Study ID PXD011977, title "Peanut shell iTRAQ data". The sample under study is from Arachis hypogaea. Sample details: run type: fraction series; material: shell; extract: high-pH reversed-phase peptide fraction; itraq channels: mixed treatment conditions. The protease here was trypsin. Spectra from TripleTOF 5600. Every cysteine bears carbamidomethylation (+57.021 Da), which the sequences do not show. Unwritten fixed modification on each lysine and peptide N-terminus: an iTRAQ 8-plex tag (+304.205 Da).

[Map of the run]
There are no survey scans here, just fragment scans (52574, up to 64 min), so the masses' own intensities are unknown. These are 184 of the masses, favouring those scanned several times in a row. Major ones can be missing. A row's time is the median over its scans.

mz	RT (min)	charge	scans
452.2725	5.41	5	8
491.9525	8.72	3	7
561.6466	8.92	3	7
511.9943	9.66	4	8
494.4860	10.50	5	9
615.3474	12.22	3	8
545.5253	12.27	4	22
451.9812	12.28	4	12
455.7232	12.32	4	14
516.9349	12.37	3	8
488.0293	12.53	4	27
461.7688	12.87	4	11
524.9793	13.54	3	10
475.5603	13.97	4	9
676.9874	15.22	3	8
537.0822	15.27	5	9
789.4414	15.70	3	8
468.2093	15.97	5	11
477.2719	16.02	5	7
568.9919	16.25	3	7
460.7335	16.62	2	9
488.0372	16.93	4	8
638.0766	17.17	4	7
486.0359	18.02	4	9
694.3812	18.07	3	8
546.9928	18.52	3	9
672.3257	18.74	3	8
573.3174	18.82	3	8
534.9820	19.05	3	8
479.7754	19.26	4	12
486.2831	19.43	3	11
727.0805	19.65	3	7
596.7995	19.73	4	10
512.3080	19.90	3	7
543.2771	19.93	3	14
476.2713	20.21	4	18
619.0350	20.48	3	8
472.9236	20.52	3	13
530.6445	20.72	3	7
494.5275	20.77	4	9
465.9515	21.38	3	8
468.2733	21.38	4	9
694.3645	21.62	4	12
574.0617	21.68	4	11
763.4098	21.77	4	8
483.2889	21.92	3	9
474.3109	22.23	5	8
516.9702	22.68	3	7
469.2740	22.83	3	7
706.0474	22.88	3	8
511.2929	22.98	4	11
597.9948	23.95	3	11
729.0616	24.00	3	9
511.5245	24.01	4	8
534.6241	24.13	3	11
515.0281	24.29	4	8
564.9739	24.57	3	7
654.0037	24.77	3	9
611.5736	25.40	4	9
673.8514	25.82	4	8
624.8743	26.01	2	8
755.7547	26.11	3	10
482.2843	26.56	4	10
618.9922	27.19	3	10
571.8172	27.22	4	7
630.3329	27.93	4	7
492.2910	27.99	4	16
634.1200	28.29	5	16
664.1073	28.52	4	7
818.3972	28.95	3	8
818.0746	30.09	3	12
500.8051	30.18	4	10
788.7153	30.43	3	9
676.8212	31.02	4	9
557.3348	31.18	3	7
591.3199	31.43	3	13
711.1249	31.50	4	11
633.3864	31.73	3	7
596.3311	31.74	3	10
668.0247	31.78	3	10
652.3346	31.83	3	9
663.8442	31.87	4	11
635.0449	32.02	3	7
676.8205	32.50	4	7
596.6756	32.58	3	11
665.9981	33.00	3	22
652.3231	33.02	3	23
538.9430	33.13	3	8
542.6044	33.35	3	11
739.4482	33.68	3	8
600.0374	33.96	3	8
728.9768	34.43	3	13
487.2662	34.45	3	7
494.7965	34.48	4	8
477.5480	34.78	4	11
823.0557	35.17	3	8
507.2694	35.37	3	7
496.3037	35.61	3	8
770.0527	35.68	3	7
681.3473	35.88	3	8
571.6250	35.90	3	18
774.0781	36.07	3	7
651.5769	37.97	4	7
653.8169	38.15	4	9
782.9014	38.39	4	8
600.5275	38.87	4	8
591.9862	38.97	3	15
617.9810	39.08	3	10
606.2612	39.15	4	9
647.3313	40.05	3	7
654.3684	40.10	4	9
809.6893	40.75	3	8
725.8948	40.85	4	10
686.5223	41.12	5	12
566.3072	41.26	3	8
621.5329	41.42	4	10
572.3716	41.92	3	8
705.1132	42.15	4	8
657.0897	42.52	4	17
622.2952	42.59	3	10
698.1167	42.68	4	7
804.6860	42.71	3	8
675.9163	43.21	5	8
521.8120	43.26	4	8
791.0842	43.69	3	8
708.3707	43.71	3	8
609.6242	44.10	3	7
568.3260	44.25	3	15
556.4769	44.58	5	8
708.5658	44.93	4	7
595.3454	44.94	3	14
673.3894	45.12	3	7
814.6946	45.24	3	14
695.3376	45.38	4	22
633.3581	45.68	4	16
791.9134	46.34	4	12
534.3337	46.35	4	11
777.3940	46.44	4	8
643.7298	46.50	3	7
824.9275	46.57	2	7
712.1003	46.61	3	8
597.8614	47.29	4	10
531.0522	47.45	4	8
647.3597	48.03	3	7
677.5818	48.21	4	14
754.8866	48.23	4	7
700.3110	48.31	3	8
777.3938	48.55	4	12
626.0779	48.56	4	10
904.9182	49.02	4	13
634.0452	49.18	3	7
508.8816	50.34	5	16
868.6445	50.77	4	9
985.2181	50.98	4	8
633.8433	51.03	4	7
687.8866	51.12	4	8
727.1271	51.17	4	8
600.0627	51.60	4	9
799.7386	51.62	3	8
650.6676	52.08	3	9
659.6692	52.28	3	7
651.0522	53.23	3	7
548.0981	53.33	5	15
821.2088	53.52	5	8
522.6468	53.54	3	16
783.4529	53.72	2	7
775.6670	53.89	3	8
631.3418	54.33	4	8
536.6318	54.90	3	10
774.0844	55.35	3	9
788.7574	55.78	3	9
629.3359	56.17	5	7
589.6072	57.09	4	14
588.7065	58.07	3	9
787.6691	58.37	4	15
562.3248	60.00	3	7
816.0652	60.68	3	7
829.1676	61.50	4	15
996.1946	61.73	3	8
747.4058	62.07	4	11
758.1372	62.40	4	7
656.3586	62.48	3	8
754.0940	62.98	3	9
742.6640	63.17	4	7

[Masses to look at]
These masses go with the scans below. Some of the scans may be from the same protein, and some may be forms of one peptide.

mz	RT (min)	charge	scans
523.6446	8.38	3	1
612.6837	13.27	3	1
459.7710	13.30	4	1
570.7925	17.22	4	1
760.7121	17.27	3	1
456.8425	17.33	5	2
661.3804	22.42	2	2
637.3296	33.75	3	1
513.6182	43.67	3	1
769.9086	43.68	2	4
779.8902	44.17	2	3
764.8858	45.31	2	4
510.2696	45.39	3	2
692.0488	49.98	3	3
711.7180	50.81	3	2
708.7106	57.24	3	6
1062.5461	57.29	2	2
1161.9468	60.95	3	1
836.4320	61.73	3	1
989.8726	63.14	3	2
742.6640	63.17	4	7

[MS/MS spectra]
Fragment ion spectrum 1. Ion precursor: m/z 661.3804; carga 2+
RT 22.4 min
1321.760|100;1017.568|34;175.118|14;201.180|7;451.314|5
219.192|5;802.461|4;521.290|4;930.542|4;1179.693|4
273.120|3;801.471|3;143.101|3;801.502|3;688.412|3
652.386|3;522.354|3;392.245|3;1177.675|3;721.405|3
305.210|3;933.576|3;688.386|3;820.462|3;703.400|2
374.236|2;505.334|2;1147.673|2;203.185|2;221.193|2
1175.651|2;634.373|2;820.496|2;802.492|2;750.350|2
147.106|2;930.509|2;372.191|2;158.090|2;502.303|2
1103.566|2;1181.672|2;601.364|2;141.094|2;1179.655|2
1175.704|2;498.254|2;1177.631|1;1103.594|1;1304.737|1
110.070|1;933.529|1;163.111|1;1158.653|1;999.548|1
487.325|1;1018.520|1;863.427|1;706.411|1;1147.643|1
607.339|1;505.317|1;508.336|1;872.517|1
ID: SELSVLVDR (confidence 99%)
From: Alpha-mannosidase (Ahy_A01g003960, A0A445EUB7)
Fragment ions: 158.090 = y1-NH3; 175.118 = y1; 273.120 = y2-NH3; 305.210 = intact tag; 372.191 = y3-NH3; 392.245 = b1; 502.303 = y4; 521.290 = b2; 601.364 = y5; 634.373 = b3; 652.386 = p-H2O++; 688.386 = y6; 703.400 = b4-H2O; 721.405 = b4; 801.471 = y7; 802.461 = b5-H2O; 820.462 = b5; 930.542 = y8; 1147.643 = b8; 1321.760 = p

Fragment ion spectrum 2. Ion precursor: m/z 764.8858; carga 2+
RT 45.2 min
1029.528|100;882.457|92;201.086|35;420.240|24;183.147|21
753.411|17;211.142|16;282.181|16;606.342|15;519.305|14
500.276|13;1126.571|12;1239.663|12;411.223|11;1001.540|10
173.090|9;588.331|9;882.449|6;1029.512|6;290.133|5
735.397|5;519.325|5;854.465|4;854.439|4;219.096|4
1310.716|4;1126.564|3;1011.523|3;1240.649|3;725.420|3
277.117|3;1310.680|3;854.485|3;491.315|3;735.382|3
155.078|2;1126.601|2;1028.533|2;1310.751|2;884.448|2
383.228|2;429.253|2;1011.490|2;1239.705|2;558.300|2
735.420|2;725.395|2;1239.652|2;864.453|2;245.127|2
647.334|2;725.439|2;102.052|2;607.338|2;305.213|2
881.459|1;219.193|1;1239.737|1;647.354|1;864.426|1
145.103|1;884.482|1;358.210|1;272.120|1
ID: DVSFEFPIAEA (confidence 99%)
From: 40S ribosomal protein S7 (Ahy_A04g017107, A0A445DA11)
Fragment ions: 201.086 = y2-H2O; 219.096 = y2; 272.120 = y3-H2O; 282.181 = internal-PIA; 290.133 = y3; 305.213 = intact tag; 358.210 = internal-FPI; 411.223 = internal-PIAE; 420.240 = b1; 491.315 = a2; 500.276 = y5; 519.305 = b2; 588.331 = b3-H2O; 606.342 = b3; 647.334 = y6; 735.397 = b4-H2O; 753.411 = b4; 864.453 = b5-H2O; 882.449 = b5; 1011.523 = b6-H2O; 1029.512 = b6; 1126.571 = b7; 1239.652 = b8; 1310.680 = b9

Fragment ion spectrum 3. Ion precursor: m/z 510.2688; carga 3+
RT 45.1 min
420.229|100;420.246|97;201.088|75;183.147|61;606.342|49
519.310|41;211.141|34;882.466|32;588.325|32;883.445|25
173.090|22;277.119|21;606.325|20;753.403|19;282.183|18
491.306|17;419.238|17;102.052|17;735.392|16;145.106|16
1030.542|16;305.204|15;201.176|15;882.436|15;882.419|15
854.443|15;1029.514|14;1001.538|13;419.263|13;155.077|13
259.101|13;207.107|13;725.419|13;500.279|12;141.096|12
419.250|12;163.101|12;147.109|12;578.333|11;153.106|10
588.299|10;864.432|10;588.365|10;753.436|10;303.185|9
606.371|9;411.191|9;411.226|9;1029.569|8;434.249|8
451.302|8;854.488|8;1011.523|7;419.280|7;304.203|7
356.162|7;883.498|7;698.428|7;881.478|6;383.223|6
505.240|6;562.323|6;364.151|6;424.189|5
Same neutral mass as scan 2, at another charge and at about the same time. Shared peaks include that scan's b1, b2, b3, b4, b5, b6 and y5.
ID: DVSFEFPIAEA (confidence 98%)
From: 40S ribosomal protein S7 (Ahy_A04g017107, A0A445DA11)
Fragment ions: 201.088 = y2-H2O; 282.183 = internal-PIA; 364.151 = internal-SFE; 411.226 = internal-PIAE; 420.246 = b1; 424.189 = internal-FEF; 491.306 = a2; 500.279 = y5; 519.310 = b2; 588.325 = b3-H2O; 606.342 = b3; 725.419 = a4; 735.392 = b4-H2O; 753.403 = b4; 864.432 = b5-H2O; 882.466 = b5; 1011.523 = b6-H2O; 1029.514 = b6

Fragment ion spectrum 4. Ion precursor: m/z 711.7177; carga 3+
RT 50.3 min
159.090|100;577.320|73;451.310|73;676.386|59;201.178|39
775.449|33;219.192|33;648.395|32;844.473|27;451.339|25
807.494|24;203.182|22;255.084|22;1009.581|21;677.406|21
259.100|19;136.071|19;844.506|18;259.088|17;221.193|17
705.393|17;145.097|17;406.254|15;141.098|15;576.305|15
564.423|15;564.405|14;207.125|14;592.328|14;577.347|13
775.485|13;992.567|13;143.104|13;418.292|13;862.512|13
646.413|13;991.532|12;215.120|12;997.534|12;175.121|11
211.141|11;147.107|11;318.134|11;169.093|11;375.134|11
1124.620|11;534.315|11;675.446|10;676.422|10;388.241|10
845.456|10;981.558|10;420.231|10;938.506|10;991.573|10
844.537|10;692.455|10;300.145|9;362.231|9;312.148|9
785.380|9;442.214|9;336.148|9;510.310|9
ID: TGNVVSFWMDQIK (confidence 99%)
From: SAP domain-containing protein (Ahy_B03g063458, A0A444ZXE2)
Fragment ions: 159.090 = imm W; 406.254 = b1; 451.310 = y1; 564.405 = y2; 577.320 = b3; 648.395 = a4; 675.446 = y3-NH3; 676.386 = b4; 692.455 = y3; 775.449 = b5; 807.494 = y4; 844.473 = b6-H2O; 845.456 = b6-NH3; 938.506 = y5; 981.558 = a7; 991.532 = b7-H2O; 1009.581 = b7; 1124.620 = y6

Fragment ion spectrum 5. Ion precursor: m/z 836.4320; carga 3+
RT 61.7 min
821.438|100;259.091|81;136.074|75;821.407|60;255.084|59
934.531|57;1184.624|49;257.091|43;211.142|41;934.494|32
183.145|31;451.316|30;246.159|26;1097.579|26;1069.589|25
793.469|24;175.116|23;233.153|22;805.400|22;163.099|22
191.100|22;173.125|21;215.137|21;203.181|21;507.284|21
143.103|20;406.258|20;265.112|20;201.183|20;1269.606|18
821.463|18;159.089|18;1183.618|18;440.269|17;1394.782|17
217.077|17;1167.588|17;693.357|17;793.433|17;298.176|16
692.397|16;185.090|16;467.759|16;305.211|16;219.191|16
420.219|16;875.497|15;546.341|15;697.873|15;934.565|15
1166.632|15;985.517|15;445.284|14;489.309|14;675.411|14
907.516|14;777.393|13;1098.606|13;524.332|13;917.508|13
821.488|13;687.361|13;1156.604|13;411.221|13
ID: TTGQEIYSPLLLAFTYESLG (confidence 90%)
From: Alpha-mannosidase (Ahy_A01g003960, A0A445EUB7)
Fragment ions: 136.074 = imm Y; 406.258 = b1; 445.284 = internal-LLAF; 489.309 = b2-H2O; 692.397 = b4; 821.438 = b5; 917.508 = b6-NH3; 934.531 = b6; 1069.589 = a7; 1097.579 = b7; 1166.632 = b8-H2O; 1167.588 = b8-NH3; 1184.624 = b8; 1394.782 = b10

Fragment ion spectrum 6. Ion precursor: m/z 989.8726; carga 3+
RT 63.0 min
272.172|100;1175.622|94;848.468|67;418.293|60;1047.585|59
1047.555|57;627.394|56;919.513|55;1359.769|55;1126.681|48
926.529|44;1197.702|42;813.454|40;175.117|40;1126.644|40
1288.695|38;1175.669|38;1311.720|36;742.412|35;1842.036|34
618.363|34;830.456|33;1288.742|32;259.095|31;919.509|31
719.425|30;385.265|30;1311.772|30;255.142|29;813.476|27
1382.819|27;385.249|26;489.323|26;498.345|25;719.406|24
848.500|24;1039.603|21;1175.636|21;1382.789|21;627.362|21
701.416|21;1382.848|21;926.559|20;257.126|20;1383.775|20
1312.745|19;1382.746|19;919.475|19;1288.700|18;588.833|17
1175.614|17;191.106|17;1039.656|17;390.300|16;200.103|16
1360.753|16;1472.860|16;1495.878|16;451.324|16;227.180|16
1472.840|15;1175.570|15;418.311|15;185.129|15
ID: IAETEAQQIALLANASLLADELLPR (confidence 99%)
From: Exocyst component Exo84 C-terminal domain-containing protein (Ahy_A04g021643, A0A445DLH5)
Fragment ions: 175.117 = y1; 185.129 = internal-IA; 200.103 = internal-AQ; 255.142 = y2-NH3; 257.126 = internal-QQ; 272.172 = y2; 385.249 = y3; 390.300 = a1; 418.293 = b1; 498.345 = y4; 627.394 = y5; 701.416 = b4-H2O; 719.425 = b4; 742.412 = y6; 813.454 = y7; 830.456 = b5-H2O; 848.468 = b5; 919.509 = b6; 926.529 = y8; 1039.603 = y9; 1047.555 = b7; 1126.644 = y10; 1175.622 = b8; 1175.636 = y22++; 1197.702 = y11; 1288.700 = b9; 1311.720 = y12; 1359.769 = b10; 1382.746 = y13; 1472.840 = b11; 1842.036 = b15

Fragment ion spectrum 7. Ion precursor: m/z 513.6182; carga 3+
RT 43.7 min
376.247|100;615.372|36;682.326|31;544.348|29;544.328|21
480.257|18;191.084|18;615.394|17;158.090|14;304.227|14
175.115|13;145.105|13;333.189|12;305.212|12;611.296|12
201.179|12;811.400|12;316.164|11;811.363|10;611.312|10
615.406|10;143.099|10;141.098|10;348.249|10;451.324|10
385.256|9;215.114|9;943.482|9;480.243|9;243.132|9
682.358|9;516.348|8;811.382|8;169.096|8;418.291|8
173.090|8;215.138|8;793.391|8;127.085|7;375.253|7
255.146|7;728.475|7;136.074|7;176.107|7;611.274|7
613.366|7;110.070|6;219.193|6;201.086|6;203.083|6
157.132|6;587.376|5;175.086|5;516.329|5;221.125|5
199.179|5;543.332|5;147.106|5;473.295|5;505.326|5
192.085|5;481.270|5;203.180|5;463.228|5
ID: APAALEAMFTGR (confidence 99%)
From: 2-alkenal reductase (NADP(+)-dependent) (Ahy_B09g099644, A0A444XUB9)
Fragment ions: 158.090 = y1-NH3; 169.096 = internal-PA; 173.090 = internal-EA-CO; 201.086 = internal-EA; 203.083 = internal-AM; 215.114 = y2-NH3; 215.138 = internal-LE-CO; 243.132 = internal-LE; 305.212 = intact tag; 316.164 = y3-NH3; 333.189 = y3; 348.249 = a1; 376.247 = b1; 463.228 = y4-NH3; 473.295 = b2; 480.257 = y4; 516.348 = a3; 544.348 = b3; 611.296 = y5; 615.372 = b4; 682.326 = y6; 728.475 = b5; 811.382 = y7

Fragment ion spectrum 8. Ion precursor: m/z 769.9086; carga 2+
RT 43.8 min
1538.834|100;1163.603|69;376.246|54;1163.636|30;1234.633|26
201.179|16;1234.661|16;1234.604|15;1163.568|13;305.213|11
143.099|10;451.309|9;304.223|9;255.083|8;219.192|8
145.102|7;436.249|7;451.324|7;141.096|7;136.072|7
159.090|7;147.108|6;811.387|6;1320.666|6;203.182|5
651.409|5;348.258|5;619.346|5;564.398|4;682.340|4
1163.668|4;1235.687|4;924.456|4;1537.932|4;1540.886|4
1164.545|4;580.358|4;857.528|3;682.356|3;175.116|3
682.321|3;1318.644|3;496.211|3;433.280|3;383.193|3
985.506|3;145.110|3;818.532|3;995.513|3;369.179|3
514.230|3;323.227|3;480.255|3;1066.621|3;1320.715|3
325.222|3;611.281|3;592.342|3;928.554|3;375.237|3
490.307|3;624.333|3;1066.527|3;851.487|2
The same neutral mass as scan 7, at another charge and at about the same time. Shared peaks include that scan's b1, y4, y6 and y7.
ID: APAALEAMFTGR (confidence 99%)
From: 2-alkenal reductase (NADP(+)-dependent) (Ahy_B09g099644, A0A444XUB9)
Fragment ions: 175.116 = y1; 305.213 = intact tag; 348.258 = a1; 376.246 = b1; 480.255 = y4; 682.340 = y6; 811.387 = y7; 924.456 = y8; 928.554 = b7; 995.513 = y9; 1066.527 = y10; 1163.603 = y11; 1538.834 = p

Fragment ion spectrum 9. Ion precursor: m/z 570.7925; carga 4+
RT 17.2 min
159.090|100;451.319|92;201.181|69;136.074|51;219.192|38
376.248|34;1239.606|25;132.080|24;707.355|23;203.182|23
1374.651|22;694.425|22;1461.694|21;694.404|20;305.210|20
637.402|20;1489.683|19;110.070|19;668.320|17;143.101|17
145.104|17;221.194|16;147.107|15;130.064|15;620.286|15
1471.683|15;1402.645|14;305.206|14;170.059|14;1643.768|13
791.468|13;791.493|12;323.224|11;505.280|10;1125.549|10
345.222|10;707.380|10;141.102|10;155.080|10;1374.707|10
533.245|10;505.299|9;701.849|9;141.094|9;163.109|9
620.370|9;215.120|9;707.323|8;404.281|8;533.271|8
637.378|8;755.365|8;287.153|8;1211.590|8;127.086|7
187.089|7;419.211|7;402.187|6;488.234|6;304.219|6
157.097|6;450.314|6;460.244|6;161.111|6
ID: AESDFRDNYSPGWK (confidence 99%)
From: proline--tRNA ligase (Ahy_A06g027203, A0A445CMW9)
Fragment ions: 127.086 = internal-PG-CO; 136.074 = imm Y; 155.080 = internal-PG; 159.090 = imm W; 376.248 = b1; 451.319 = y1; 505.299 = b2; 533.245 = internal-FRDN; 620.370 = y2-NH3; 637.402 = y2; 694.425 = y3; 707.355 = b4; 791.468 = y4; 1125.549 = b7; 1239.606 = b8; 1402.645 = b9; 1461.694 = a10; 1471.683 = b10-H2O; 1489.683 = b10; 1643.768 = b12

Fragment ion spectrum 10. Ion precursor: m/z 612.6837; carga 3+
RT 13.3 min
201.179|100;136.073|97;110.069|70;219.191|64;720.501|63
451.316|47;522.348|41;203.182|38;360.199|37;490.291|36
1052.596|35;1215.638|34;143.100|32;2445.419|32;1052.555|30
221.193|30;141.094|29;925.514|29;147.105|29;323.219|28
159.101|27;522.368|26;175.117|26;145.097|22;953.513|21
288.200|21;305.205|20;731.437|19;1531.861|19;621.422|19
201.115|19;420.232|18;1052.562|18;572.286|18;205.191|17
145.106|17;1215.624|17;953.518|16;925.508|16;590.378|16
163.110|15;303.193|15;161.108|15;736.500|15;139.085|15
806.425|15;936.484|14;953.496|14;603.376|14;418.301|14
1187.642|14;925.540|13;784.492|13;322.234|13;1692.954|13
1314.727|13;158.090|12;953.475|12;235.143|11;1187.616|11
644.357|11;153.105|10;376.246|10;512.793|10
ID: DRETFVYVAK (confidence 99%)
From: 14-3-3 domain-containing protein (Ahy_A08g039906, A0A445ACY5)
Fragment ions: 136.073 = imm Y; 420.232 = b1; 451.316 = y1; 522.348 = y2; 621.422 = y3; 784.492 = y4; 806.425 = b4; 936.484 = b5-NH3; 953.496 = b5; 1052.562 = b6; 1215.638 = b7

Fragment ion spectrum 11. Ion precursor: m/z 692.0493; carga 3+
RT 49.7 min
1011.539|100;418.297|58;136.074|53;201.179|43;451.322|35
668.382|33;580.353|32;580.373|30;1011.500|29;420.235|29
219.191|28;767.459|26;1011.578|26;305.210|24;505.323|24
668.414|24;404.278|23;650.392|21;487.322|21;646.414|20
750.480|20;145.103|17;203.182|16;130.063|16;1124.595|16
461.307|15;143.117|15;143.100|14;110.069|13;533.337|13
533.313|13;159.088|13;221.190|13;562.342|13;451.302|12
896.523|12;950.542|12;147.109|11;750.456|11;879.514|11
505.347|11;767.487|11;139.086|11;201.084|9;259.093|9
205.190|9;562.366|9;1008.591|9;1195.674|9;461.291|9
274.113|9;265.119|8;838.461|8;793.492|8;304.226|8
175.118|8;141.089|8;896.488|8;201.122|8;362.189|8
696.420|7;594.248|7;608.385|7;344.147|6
ID: ISYVEDIAEGIEK (confidence 99%)
From: 2-alkenal reductase (NADP(+)-dependent) (Ahy_B09g099644, A0A444XUB9)
Fragment ions: 136.074 = imm Y; 305.210 = intact tag; 418.297 = b1; 451.322 = y1; 487.322 = b2-H2O; 505.323 = b2; 562.342 = y2-H2O; 580.353 = y2; 650.392 = b3-H2O; 668.382 = b3; 750.456 = y4; 767.459 = b4; 879.514 = y5; 896.488 = b5; 950.542 = y6; 1011.539 = b6; 1124.595 = b7; 1195.674 = b8

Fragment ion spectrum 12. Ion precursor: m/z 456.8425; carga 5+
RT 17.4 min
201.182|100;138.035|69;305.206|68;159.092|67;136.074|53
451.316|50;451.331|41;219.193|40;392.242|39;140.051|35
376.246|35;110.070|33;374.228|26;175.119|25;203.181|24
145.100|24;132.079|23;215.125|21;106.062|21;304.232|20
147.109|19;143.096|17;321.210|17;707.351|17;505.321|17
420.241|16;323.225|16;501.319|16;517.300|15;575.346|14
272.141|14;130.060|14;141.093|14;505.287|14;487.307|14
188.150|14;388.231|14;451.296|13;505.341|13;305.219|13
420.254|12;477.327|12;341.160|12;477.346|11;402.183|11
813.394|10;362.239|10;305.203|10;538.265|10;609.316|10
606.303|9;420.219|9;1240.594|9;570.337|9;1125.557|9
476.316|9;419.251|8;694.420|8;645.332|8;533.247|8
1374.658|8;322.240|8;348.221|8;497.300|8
The same neutral mass as scan 9, at another charge and at about the same time. Shared peaks include scan 9's b1, b2, b4, b7, y1 and y3.
ID: AESDFRDNYSPGWK (confidence 90%)
From: proline--tRNA ligase (Ahy_A06g027203, A0A445CMW9)
Fragment ions: 136.074 = imm Y; 159.092 = imm W; 376.246 = b1; 451.316 = y1; 505.287 = b2; 694.420 = y3; 707.351 = b4; 813.394 = b12-H2O++; 1125.557 = b7

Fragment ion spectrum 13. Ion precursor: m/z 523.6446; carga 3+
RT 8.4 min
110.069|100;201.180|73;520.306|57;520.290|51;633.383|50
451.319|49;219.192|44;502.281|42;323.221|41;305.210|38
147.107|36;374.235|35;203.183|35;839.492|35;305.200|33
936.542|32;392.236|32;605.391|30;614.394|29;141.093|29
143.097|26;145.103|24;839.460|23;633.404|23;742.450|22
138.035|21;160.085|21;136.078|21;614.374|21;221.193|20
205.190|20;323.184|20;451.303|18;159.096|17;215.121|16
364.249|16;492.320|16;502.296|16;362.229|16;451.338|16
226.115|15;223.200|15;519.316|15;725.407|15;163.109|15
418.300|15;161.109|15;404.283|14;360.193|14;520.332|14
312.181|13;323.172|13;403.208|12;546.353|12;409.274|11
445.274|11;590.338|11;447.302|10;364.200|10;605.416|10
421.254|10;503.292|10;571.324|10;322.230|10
ID: no peptide assigned

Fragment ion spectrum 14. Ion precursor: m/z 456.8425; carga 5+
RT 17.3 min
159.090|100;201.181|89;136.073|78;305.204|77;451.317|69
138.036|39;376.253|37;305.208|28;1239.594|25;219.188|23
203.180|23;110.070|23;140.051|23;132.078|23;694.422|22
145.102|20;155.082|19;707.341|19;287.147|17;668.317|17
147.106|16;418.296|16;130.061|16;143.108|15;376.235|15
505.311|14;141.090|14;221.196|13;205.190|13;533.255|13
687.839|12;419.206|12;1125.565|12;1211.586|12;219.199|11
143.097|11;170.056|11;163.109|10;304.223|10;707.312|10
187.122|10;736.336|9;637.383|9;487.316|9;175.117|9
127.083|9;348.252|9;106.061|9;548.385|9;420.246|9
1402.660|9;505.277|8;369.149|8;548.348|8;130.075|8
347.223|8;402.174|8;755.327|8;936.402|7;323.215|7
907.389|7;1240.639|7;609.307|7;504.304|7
Same precursor as scan 12 and at about the same time. The peaks in common include that scan's b1, b4, b7, y1 and y3.
ID: AESDFRDNYSPGWK (confidence 99%)
From: proline--tRNA ligase (Ahy_A06g027203, A0A445CMW9)
Fragment ions: 136.073 = imm Y; 159.090 = imm W; 348.252 = a1; 376.253 = b1; 419.206 = internal-DFR; 451.317 = y1; 694.422 = y3; 707.341 = b4; 736.336 = b10-H2O++; 1125.565 = b7; 1239.594 = b8; 1402.660 = b9

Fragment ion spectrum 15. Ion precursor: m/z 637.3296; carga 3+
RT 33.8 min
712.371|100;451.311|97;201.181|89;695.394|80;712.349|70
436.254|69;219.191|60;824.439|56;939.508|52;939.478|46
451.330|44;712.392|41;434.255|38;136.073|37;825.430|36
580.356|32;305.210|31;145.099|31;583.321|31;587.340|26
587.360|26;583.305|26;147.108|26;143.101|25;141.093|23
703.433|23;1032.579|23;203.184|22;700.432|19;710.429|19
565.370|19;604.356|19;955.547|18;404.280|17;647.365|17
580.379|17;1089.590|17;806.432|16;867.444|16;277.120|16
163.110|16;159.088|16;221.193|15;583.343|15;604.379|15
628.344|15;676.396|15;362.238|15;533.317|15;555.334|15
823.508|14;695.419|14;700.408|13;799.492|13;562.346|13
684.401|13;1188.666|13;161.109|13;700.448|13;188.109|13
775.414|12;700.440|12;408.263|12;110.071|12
ID: MFEINFEN(deam)EK (confidence 99%)
From: proline--tRNA ligase (Ahy_A06g027203, A0A445CMW9)
Fragment ions: 408.263 = a1; 436.254 = b1; 451.311 = y1; 555.334 = a2; 562.346 = y2-H2O; 580.356 = y2; 583.321 = b2; 695.394 = y3; 712.371 = b3; 806.432 = y4-H2O; 824.439 = y4; 939.478 = b5

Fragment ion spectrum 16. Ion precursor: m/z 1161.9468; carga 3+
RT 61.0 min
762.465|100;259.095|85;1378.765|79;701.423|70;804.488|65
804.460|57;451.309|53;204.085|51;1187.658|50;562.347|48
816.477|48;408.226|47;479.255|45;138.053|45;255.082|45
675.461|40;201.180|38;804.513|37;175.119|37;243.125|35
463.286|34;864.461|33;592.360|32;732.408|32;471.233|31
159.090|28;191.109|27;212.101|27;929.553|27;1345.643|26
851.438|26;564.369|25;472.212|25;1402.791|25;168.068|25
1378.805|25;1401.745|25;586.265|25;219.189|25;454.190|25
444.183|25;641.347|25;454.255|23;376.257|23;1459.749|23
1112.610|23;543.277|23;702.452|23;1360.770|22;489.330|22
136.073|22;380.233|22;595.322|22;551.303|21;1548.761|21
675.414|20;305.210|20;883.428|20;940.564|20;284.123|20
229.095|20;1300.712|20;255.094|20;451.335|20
ID: GTVLEPNYSLPPNVALLTLEELDGGSVLLR (confidence 90%)
From: Alpha-mannosidase (Ahy_A01g003960, A0A445EUB7)
Fragment ions: 136.073 = imm Y; 175.119 = y1; 305.210 = intact tag; 463.286 = b2; 562.347 = b3; 701.423 = y7; 804.488 = b5; 929.553 = y9; 1300.712 = y12; 1378.765 = b10; 1401.745 = y13

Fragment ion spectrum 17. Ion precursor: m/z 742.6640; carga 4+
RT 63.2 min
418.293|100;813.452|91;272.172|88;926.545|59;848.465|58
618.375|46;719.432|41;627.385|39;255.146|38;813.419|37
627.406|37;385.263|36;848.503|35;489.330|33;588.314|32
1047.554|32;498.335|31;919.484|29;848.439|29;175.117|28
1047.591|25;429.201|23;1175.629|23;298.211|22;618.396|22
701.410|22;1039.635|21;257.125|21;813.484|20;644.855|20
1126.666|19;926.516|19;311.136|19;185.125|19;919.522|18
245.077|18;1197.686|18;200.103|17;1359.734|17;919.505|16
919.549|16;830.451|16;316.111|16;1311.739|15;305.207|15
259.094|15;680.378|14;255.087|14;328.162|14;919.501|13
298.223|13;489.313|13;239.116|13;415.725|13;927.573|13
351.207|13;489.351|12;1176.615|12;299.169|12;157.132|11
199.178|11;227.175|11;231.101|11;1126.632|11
The same neutral mass as scan 6, in a different charge state and at about the same time. Shared peaks include that scan's y2, y4, y5, y7, y8, y10, y11 and y12.
ID: IAETEAQQIALLANASLLADELLPR (confidence 99%)
From: Exocyst component Exo84 C-terminal domain-containing protein (Ahy_A04g021643, A0A445DLH5)
Fragment ions: 175.117 = y1; 200.103 = internal-AQ; 227.175 = internal-LL; 245.077 = internal-DE; 255.146 = y2-NH3; 257.125 = internal-QQ; 272.172 = y2; 298.211 = internal-IAL; 328.162 = internal-AQQ; 385.263 = y3; 418.293 = b1; 429.201 = internal-LADE; 489.330 = b2; 498.335 = y4; 618.375 = b3; 627.385 = y5; 701.410 = b4-H2O; 719.432 = b4; 813.452 = y7; 830.451 = b5-H2O; 848.465 = b5; 919.505 = b6; 926.545 = y8; 1039.635 = y9; 1047.554 = b7; 1126.632 = y10; 1175.629 = b8; 1197.686 = y11; 1311.739 = y12; 1359.734 = b10

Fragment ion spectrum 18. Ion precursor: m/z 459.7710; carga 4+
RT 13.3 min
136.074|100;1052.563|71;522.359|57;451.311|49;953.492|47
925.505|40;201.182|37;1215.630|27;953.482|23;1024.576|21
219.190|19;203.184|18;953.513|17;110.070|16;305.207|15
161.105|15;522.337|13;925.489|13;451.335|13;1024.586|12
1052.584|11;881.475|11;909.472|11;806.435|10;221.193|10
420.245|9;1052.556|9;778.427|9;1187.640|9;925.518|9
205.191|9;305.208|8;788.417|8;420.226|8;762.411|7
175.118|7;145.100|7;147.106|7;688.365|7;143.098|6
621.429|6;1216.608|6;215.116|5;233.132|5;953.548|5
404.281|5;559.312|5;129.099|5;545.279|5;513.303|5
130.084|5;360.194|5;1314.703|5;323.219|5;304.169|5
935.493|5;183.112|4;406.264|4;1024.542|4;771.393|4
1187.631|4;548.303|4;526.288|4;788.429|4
Same neutral mass as scan 10, at another charge and at about the same time. Shared peaks include scan 10's b4, b5, b6, b7, y1, y2 and y3.
ID: DRETFVYVAK (confidence 99%)
From: 14-3-3 domain-containing protein (Ahy_A08g039906, A0A445ACY5)
Fragment ions: 136.074 = imm Y; 420.245 = b1; 451.311 = y1; 522.359 = y2; 559.312 = b2-NH3; 621.429 = y3; 688.365 = b3-NH3; 788.417 = b4-H2O; 806.435 = b4; 925.505 = a5; 935.493 = b5-H2O; 953.492 = b5; 1024.576 = a6; 1052.563 = b6; 1187.640 = a7; 1215.630 = b7; 1314.703 = b8

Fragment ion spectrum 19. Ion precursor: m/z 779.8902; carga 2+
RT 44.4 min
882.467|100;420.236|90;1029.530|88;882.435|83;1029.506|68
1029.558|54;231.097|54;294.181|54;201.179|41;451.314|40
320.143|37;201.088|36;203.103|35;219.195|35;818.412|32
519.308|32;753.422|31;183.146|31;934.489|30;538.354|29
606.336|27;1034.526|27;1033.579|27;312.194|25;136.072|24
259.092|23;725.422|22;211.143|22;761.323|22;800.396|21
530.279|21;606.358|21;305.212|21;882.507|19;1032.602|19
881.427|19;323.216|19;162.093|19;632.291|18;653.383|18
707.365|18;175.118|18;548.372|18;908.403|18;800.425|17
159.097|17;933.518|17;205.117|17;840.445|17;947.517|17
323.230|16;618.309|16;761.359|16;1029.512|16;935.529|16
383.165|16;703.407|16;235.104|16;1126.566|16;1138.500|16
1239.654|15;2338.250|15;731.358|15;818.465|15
ID: DVSFEFPITEA (confidence 99%)
From: a variant or close relative of 40S ribosomal protein S7 (Ahy_A04g017107, A0A445DA11)
Fragment ions: 201.088 = y2-H2O; 305.212 = intact tag; 320.143 = y3; 420.236 = b1; 519.308 = b2; 530.279 = y5; 606.336 = b3; 882.435 = b5; 1029.512 = b6; 1126.566 = b7; 1239.654 = b8

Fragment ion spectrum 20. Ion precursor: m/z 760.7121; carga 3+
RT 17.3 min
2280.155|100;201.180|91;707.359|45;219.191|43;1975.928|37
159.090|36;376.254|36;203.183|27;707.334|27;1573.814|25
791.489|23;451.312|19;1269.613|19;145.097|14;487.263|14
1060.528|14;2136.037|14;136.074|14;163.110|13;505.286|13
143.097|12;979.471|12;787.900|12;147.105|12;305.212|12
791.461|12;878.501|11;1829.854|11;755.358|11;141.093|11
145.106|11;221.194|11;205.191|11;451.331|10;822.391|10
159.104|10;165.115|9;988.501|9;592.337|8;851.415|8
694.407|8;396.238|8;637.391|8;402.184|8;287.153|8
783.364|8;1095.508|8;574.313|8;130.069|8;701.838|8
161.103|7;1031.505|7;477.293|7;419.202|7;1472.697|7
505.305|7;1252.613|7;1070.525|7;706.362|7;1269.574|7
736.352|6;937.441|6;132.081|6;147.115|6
The same neutral mass as scan 9, at another charge and at about the same time. Shared peaks include that scan's b1, b2, b4, y1, y2 and y4.
ID: AESDFRDNYSPGWK (confidence 99%)
From: proline--tRNA ligase (Ahy_A06g027203, A0A445CMW9)
Fragment ions: 136.074 = imm Y; 159.090 = imm W; 305.212 = intact tag; 376.254 = b1; 396.238 = y4++; 419.202 = internal-DFR; 451.312 = y1; 477.293 = a2; 505.286 = b2; 574.313 = b3-H2O; 637.391 = y2; 694.407 = y3; 701.838 = b9++; 707.359 = b4; 736.352 = b10-H2O++; 791.461 = y4; 822.391 = b12++; 878.501 = y5; 1252.613 = y8-H2O; 1573.814 = y10; 1829.854 = b13; 2280.155 = p

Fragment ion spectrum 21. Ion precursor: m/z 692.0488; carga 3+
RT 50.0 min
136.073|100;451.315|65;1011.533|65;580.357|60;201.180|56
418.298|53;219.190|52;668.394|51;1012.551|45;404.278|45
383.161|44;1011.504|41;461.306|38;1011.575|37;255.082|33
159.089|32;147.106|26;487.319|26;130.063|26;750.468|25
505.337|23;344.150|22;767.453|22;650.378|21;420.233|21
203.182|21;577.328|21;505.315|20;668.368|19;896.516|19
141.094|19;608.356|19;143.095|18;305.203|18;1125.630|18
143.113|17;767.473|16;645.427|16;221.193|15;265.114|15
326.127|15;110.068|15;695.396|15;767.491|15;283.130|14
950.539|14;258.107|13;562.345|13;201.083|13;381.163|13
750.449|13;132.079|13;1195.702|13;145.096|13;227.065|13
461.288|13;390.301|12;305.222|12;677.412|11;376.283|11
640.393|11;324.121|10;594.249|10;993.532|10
The same precursor as scan 11 and at about the same time. The peaks in common include that scan's b1, b3, b4, b6, y1, y2, y4 and y6.
ID: ISYVEDIAEGIEK (confidence 99%)
From: 2-alkenal reductase (NADP(+)-dependent) (Ahy_B09g099644, A0A444XUB9)
Fragment ions: 136.073 = imm Y; 258.107 = internal-AEG; 390.301 = a1; 418.298 = b1; 451.315 = y1; 487.319 = b2-H2O; 505.337 = b2; 562.345 = y2-H2O; 580.357 = y2; 640.393 = a3; 650.378 = b3-H2O; 668.394 = b3; 750.468 = y4; 767.453 = b4; 896.516 = b5; 950.539 = y6; 993.532 = b6-H2O; 1011.533 = b6

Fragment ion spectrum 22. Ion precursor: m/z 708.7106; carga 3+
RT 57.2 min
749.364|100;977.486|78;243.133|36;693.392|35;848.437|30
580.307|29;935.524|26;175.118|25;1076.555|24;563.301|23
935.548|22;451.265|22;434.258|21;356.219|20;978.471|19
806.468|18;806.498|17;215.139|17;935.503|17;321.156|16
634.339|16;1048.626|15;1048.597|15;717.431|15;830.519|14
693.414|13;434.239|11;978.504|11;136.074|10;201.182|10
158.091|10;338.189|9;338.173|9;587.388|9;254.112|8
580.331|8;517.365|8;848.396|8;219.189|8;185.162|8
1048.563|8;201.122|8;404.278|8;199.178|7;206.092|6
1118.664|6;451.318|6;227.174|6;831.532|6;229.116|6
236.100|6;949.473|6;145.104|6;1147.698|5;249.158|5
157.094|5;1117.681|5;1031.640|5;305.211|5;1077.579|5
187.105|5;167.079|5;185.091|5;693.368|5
ID: EEADVEVLEILELYR (confidence 99%)
From: proline--tRNA ligase (Ahy_A06g027203, A0A445CMW9)
Fragment ions: 136.074 = imm Y; 158.091 = y1-NH3; 175.118 = y1; 215.139 = internal-LE-CO; 243.133 = internal-LE; 321.156 = y2-NH3; 338.189 = y2; 356.219 = internal-LEI; 434.239 = y3-NH3; 434.258 = b1; 451.265 = y3; 563.301 = b2; 580.307 = y4; 634.339 = b3; 693.392 = y5; 749.364 = b4; 806.468 = y6; 848.437 = b5; 935.524 = y7; 977.486 = b6; 1048.597 = y8; 1076.555 = b7; 1147.698 = y9

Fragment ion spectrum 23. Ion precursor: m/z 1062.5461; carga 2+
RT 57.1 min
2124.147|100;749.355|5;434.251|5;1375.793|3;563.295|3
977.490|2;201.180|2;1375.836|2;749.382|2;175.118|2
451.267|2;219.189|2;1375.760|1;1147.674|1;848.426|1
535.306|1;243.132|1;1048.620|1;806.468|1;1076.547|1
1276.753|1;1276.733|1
Same neutral mass as scan 22, at another charge and at about the same time. Recurring here: scan 22's b5, b6, b7, y1, y3, y6, y8 and y9.
ID: EEADVEVLEILELYR (confidence 99%)
From: proline--tRNA ligase (Ahy_A06g027203, A0A445CMW9)
Fragment ions: 175.118 = y1; 434.251 = b1; 451.267 = y3; 535.306 = a2; 563.295 = b2; 749.355 = b4; 806.468 = y6; 848.426 = b5; 977.490 = b6; 1048.620 = y8; 1076.547 = b7; 1147.674 = y9; 1276.733 = y10; 1375.793 = y11; 2124.147 = p

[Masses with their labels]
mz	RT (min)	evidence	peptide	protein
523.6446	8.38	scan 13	unknown	-
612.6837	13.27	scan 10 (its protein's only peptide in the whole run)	DRETFVYVAK	14-3-3 domain-containing protein (A0A445ACY5) (rests on one peptide)
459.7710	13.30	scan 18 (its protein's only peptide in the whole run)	DRETFVYVAK	14-3-3 domain-containing protein (A0A445ACY5) (rests on one peptide)
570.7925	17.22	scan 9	AESDFRDNYSPGWK	proline--tRNA ligase (A0A445CMW9)
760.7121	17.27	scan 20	AESDFRDNYSPGWK	proline--tRNA ligase (A0A445CMW9)
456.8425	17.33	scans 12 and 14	AESDFRDNYSPGWK	proline--tRNA ligase (A0A445CMW9)
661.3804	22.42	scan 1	SELSVLVDR	Alpha-mannosidase (A0A445EUB7)
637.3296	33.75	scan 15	MFEINFEN(deam)EK	proline--tRNA ligase (A0A445CMW9)
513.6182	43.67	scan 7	APAALEAMFTGR	2-alkenal reductase (NADP(+)-dependent) (A0A444XUB9)
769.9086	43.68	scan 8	APAALEAMFTGR	2-alkenal reductase (NADP(+)-dependent) (A0A444XUB9)
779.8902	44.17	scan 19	DVSFEFPITEA	a variant or close relative of 40S ribosomal protein S7 (A0A445DA11)
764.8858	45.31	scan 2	DVSFEFPIAEA	40S ribosomal protein S7 (A0A445DA11)
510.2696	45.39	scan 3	DVSFEFPIAEA	40S ribosomal protein S7 (A0A445DA11)
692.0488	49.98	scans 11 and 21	ISYVEDIAEGIEK	2-alkenal reductase (NADP(+)-dependent) (A0A444XUB9)
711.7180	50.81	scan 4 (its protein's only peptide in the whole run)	TGNVVSFWMDQIK	SAP domain-containing protein (A0A444ZXE2) (rests on one peptide)
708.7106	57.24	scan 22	EEADVEVLEILELYR	proline--tRNA ligase (A0A445CMW9)
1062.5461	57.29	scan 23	EEADVEVLEILELYR	proline--tRNA ligase (A0A445CMW9)
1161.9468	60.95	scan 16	GTVLEPNYSLPPNVALLTLEELDGGSVLLR	Alpha-mannosidase (A0A445EUB7)
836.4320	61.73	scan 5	TTGQEIYSPLLLAFTYESLG	Alpha-mannosidase (A0A445EUB7)
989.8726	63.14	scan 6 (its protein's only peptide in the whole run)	IAETEAQQIALLANASLLADELLPR	Exocyst component Exo84 C-terminal domain-containing protein (A0A445DLH5) (rests on one peptide)
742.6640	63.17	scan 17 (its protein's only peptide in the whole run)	IAETEAQQIALLANASLLADELLPR	Exocyst component Exo84 C-terminal domain-containing protein (A0A445DLH5) (rests on one peptide)

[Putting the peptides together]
- Scans 1, 5 and 16: 3 peptides of Alpha-mannosidase (Ahy_A01g003960, A0A445EUB7). These scans cover residues 805-813, 881-900 and 910-939 of its 1031 residues.
- Scans 2, 3 and 19: 2 peptides of 40S ribosomal protein S7 (Ahy_A04g017107, A0A445DA11) or of its close relatives.
- Scans 7, 8, 11 and 21: 2 peptides of 2-alkenal reductase (NADP(+)-dependent) (Ahy_B09g099644, A0A444XUB9). These scans cover residues 307-331 of its 343 residues.
- Scans 9, 12, 14, 15, 20, 22 and 23: 3 peptides of proline--tRNA ligase (Ahy_A06g027203, A0A445CMW9). These scans cover residues 193-207, 264-273 and 348-361 of its 510 residues.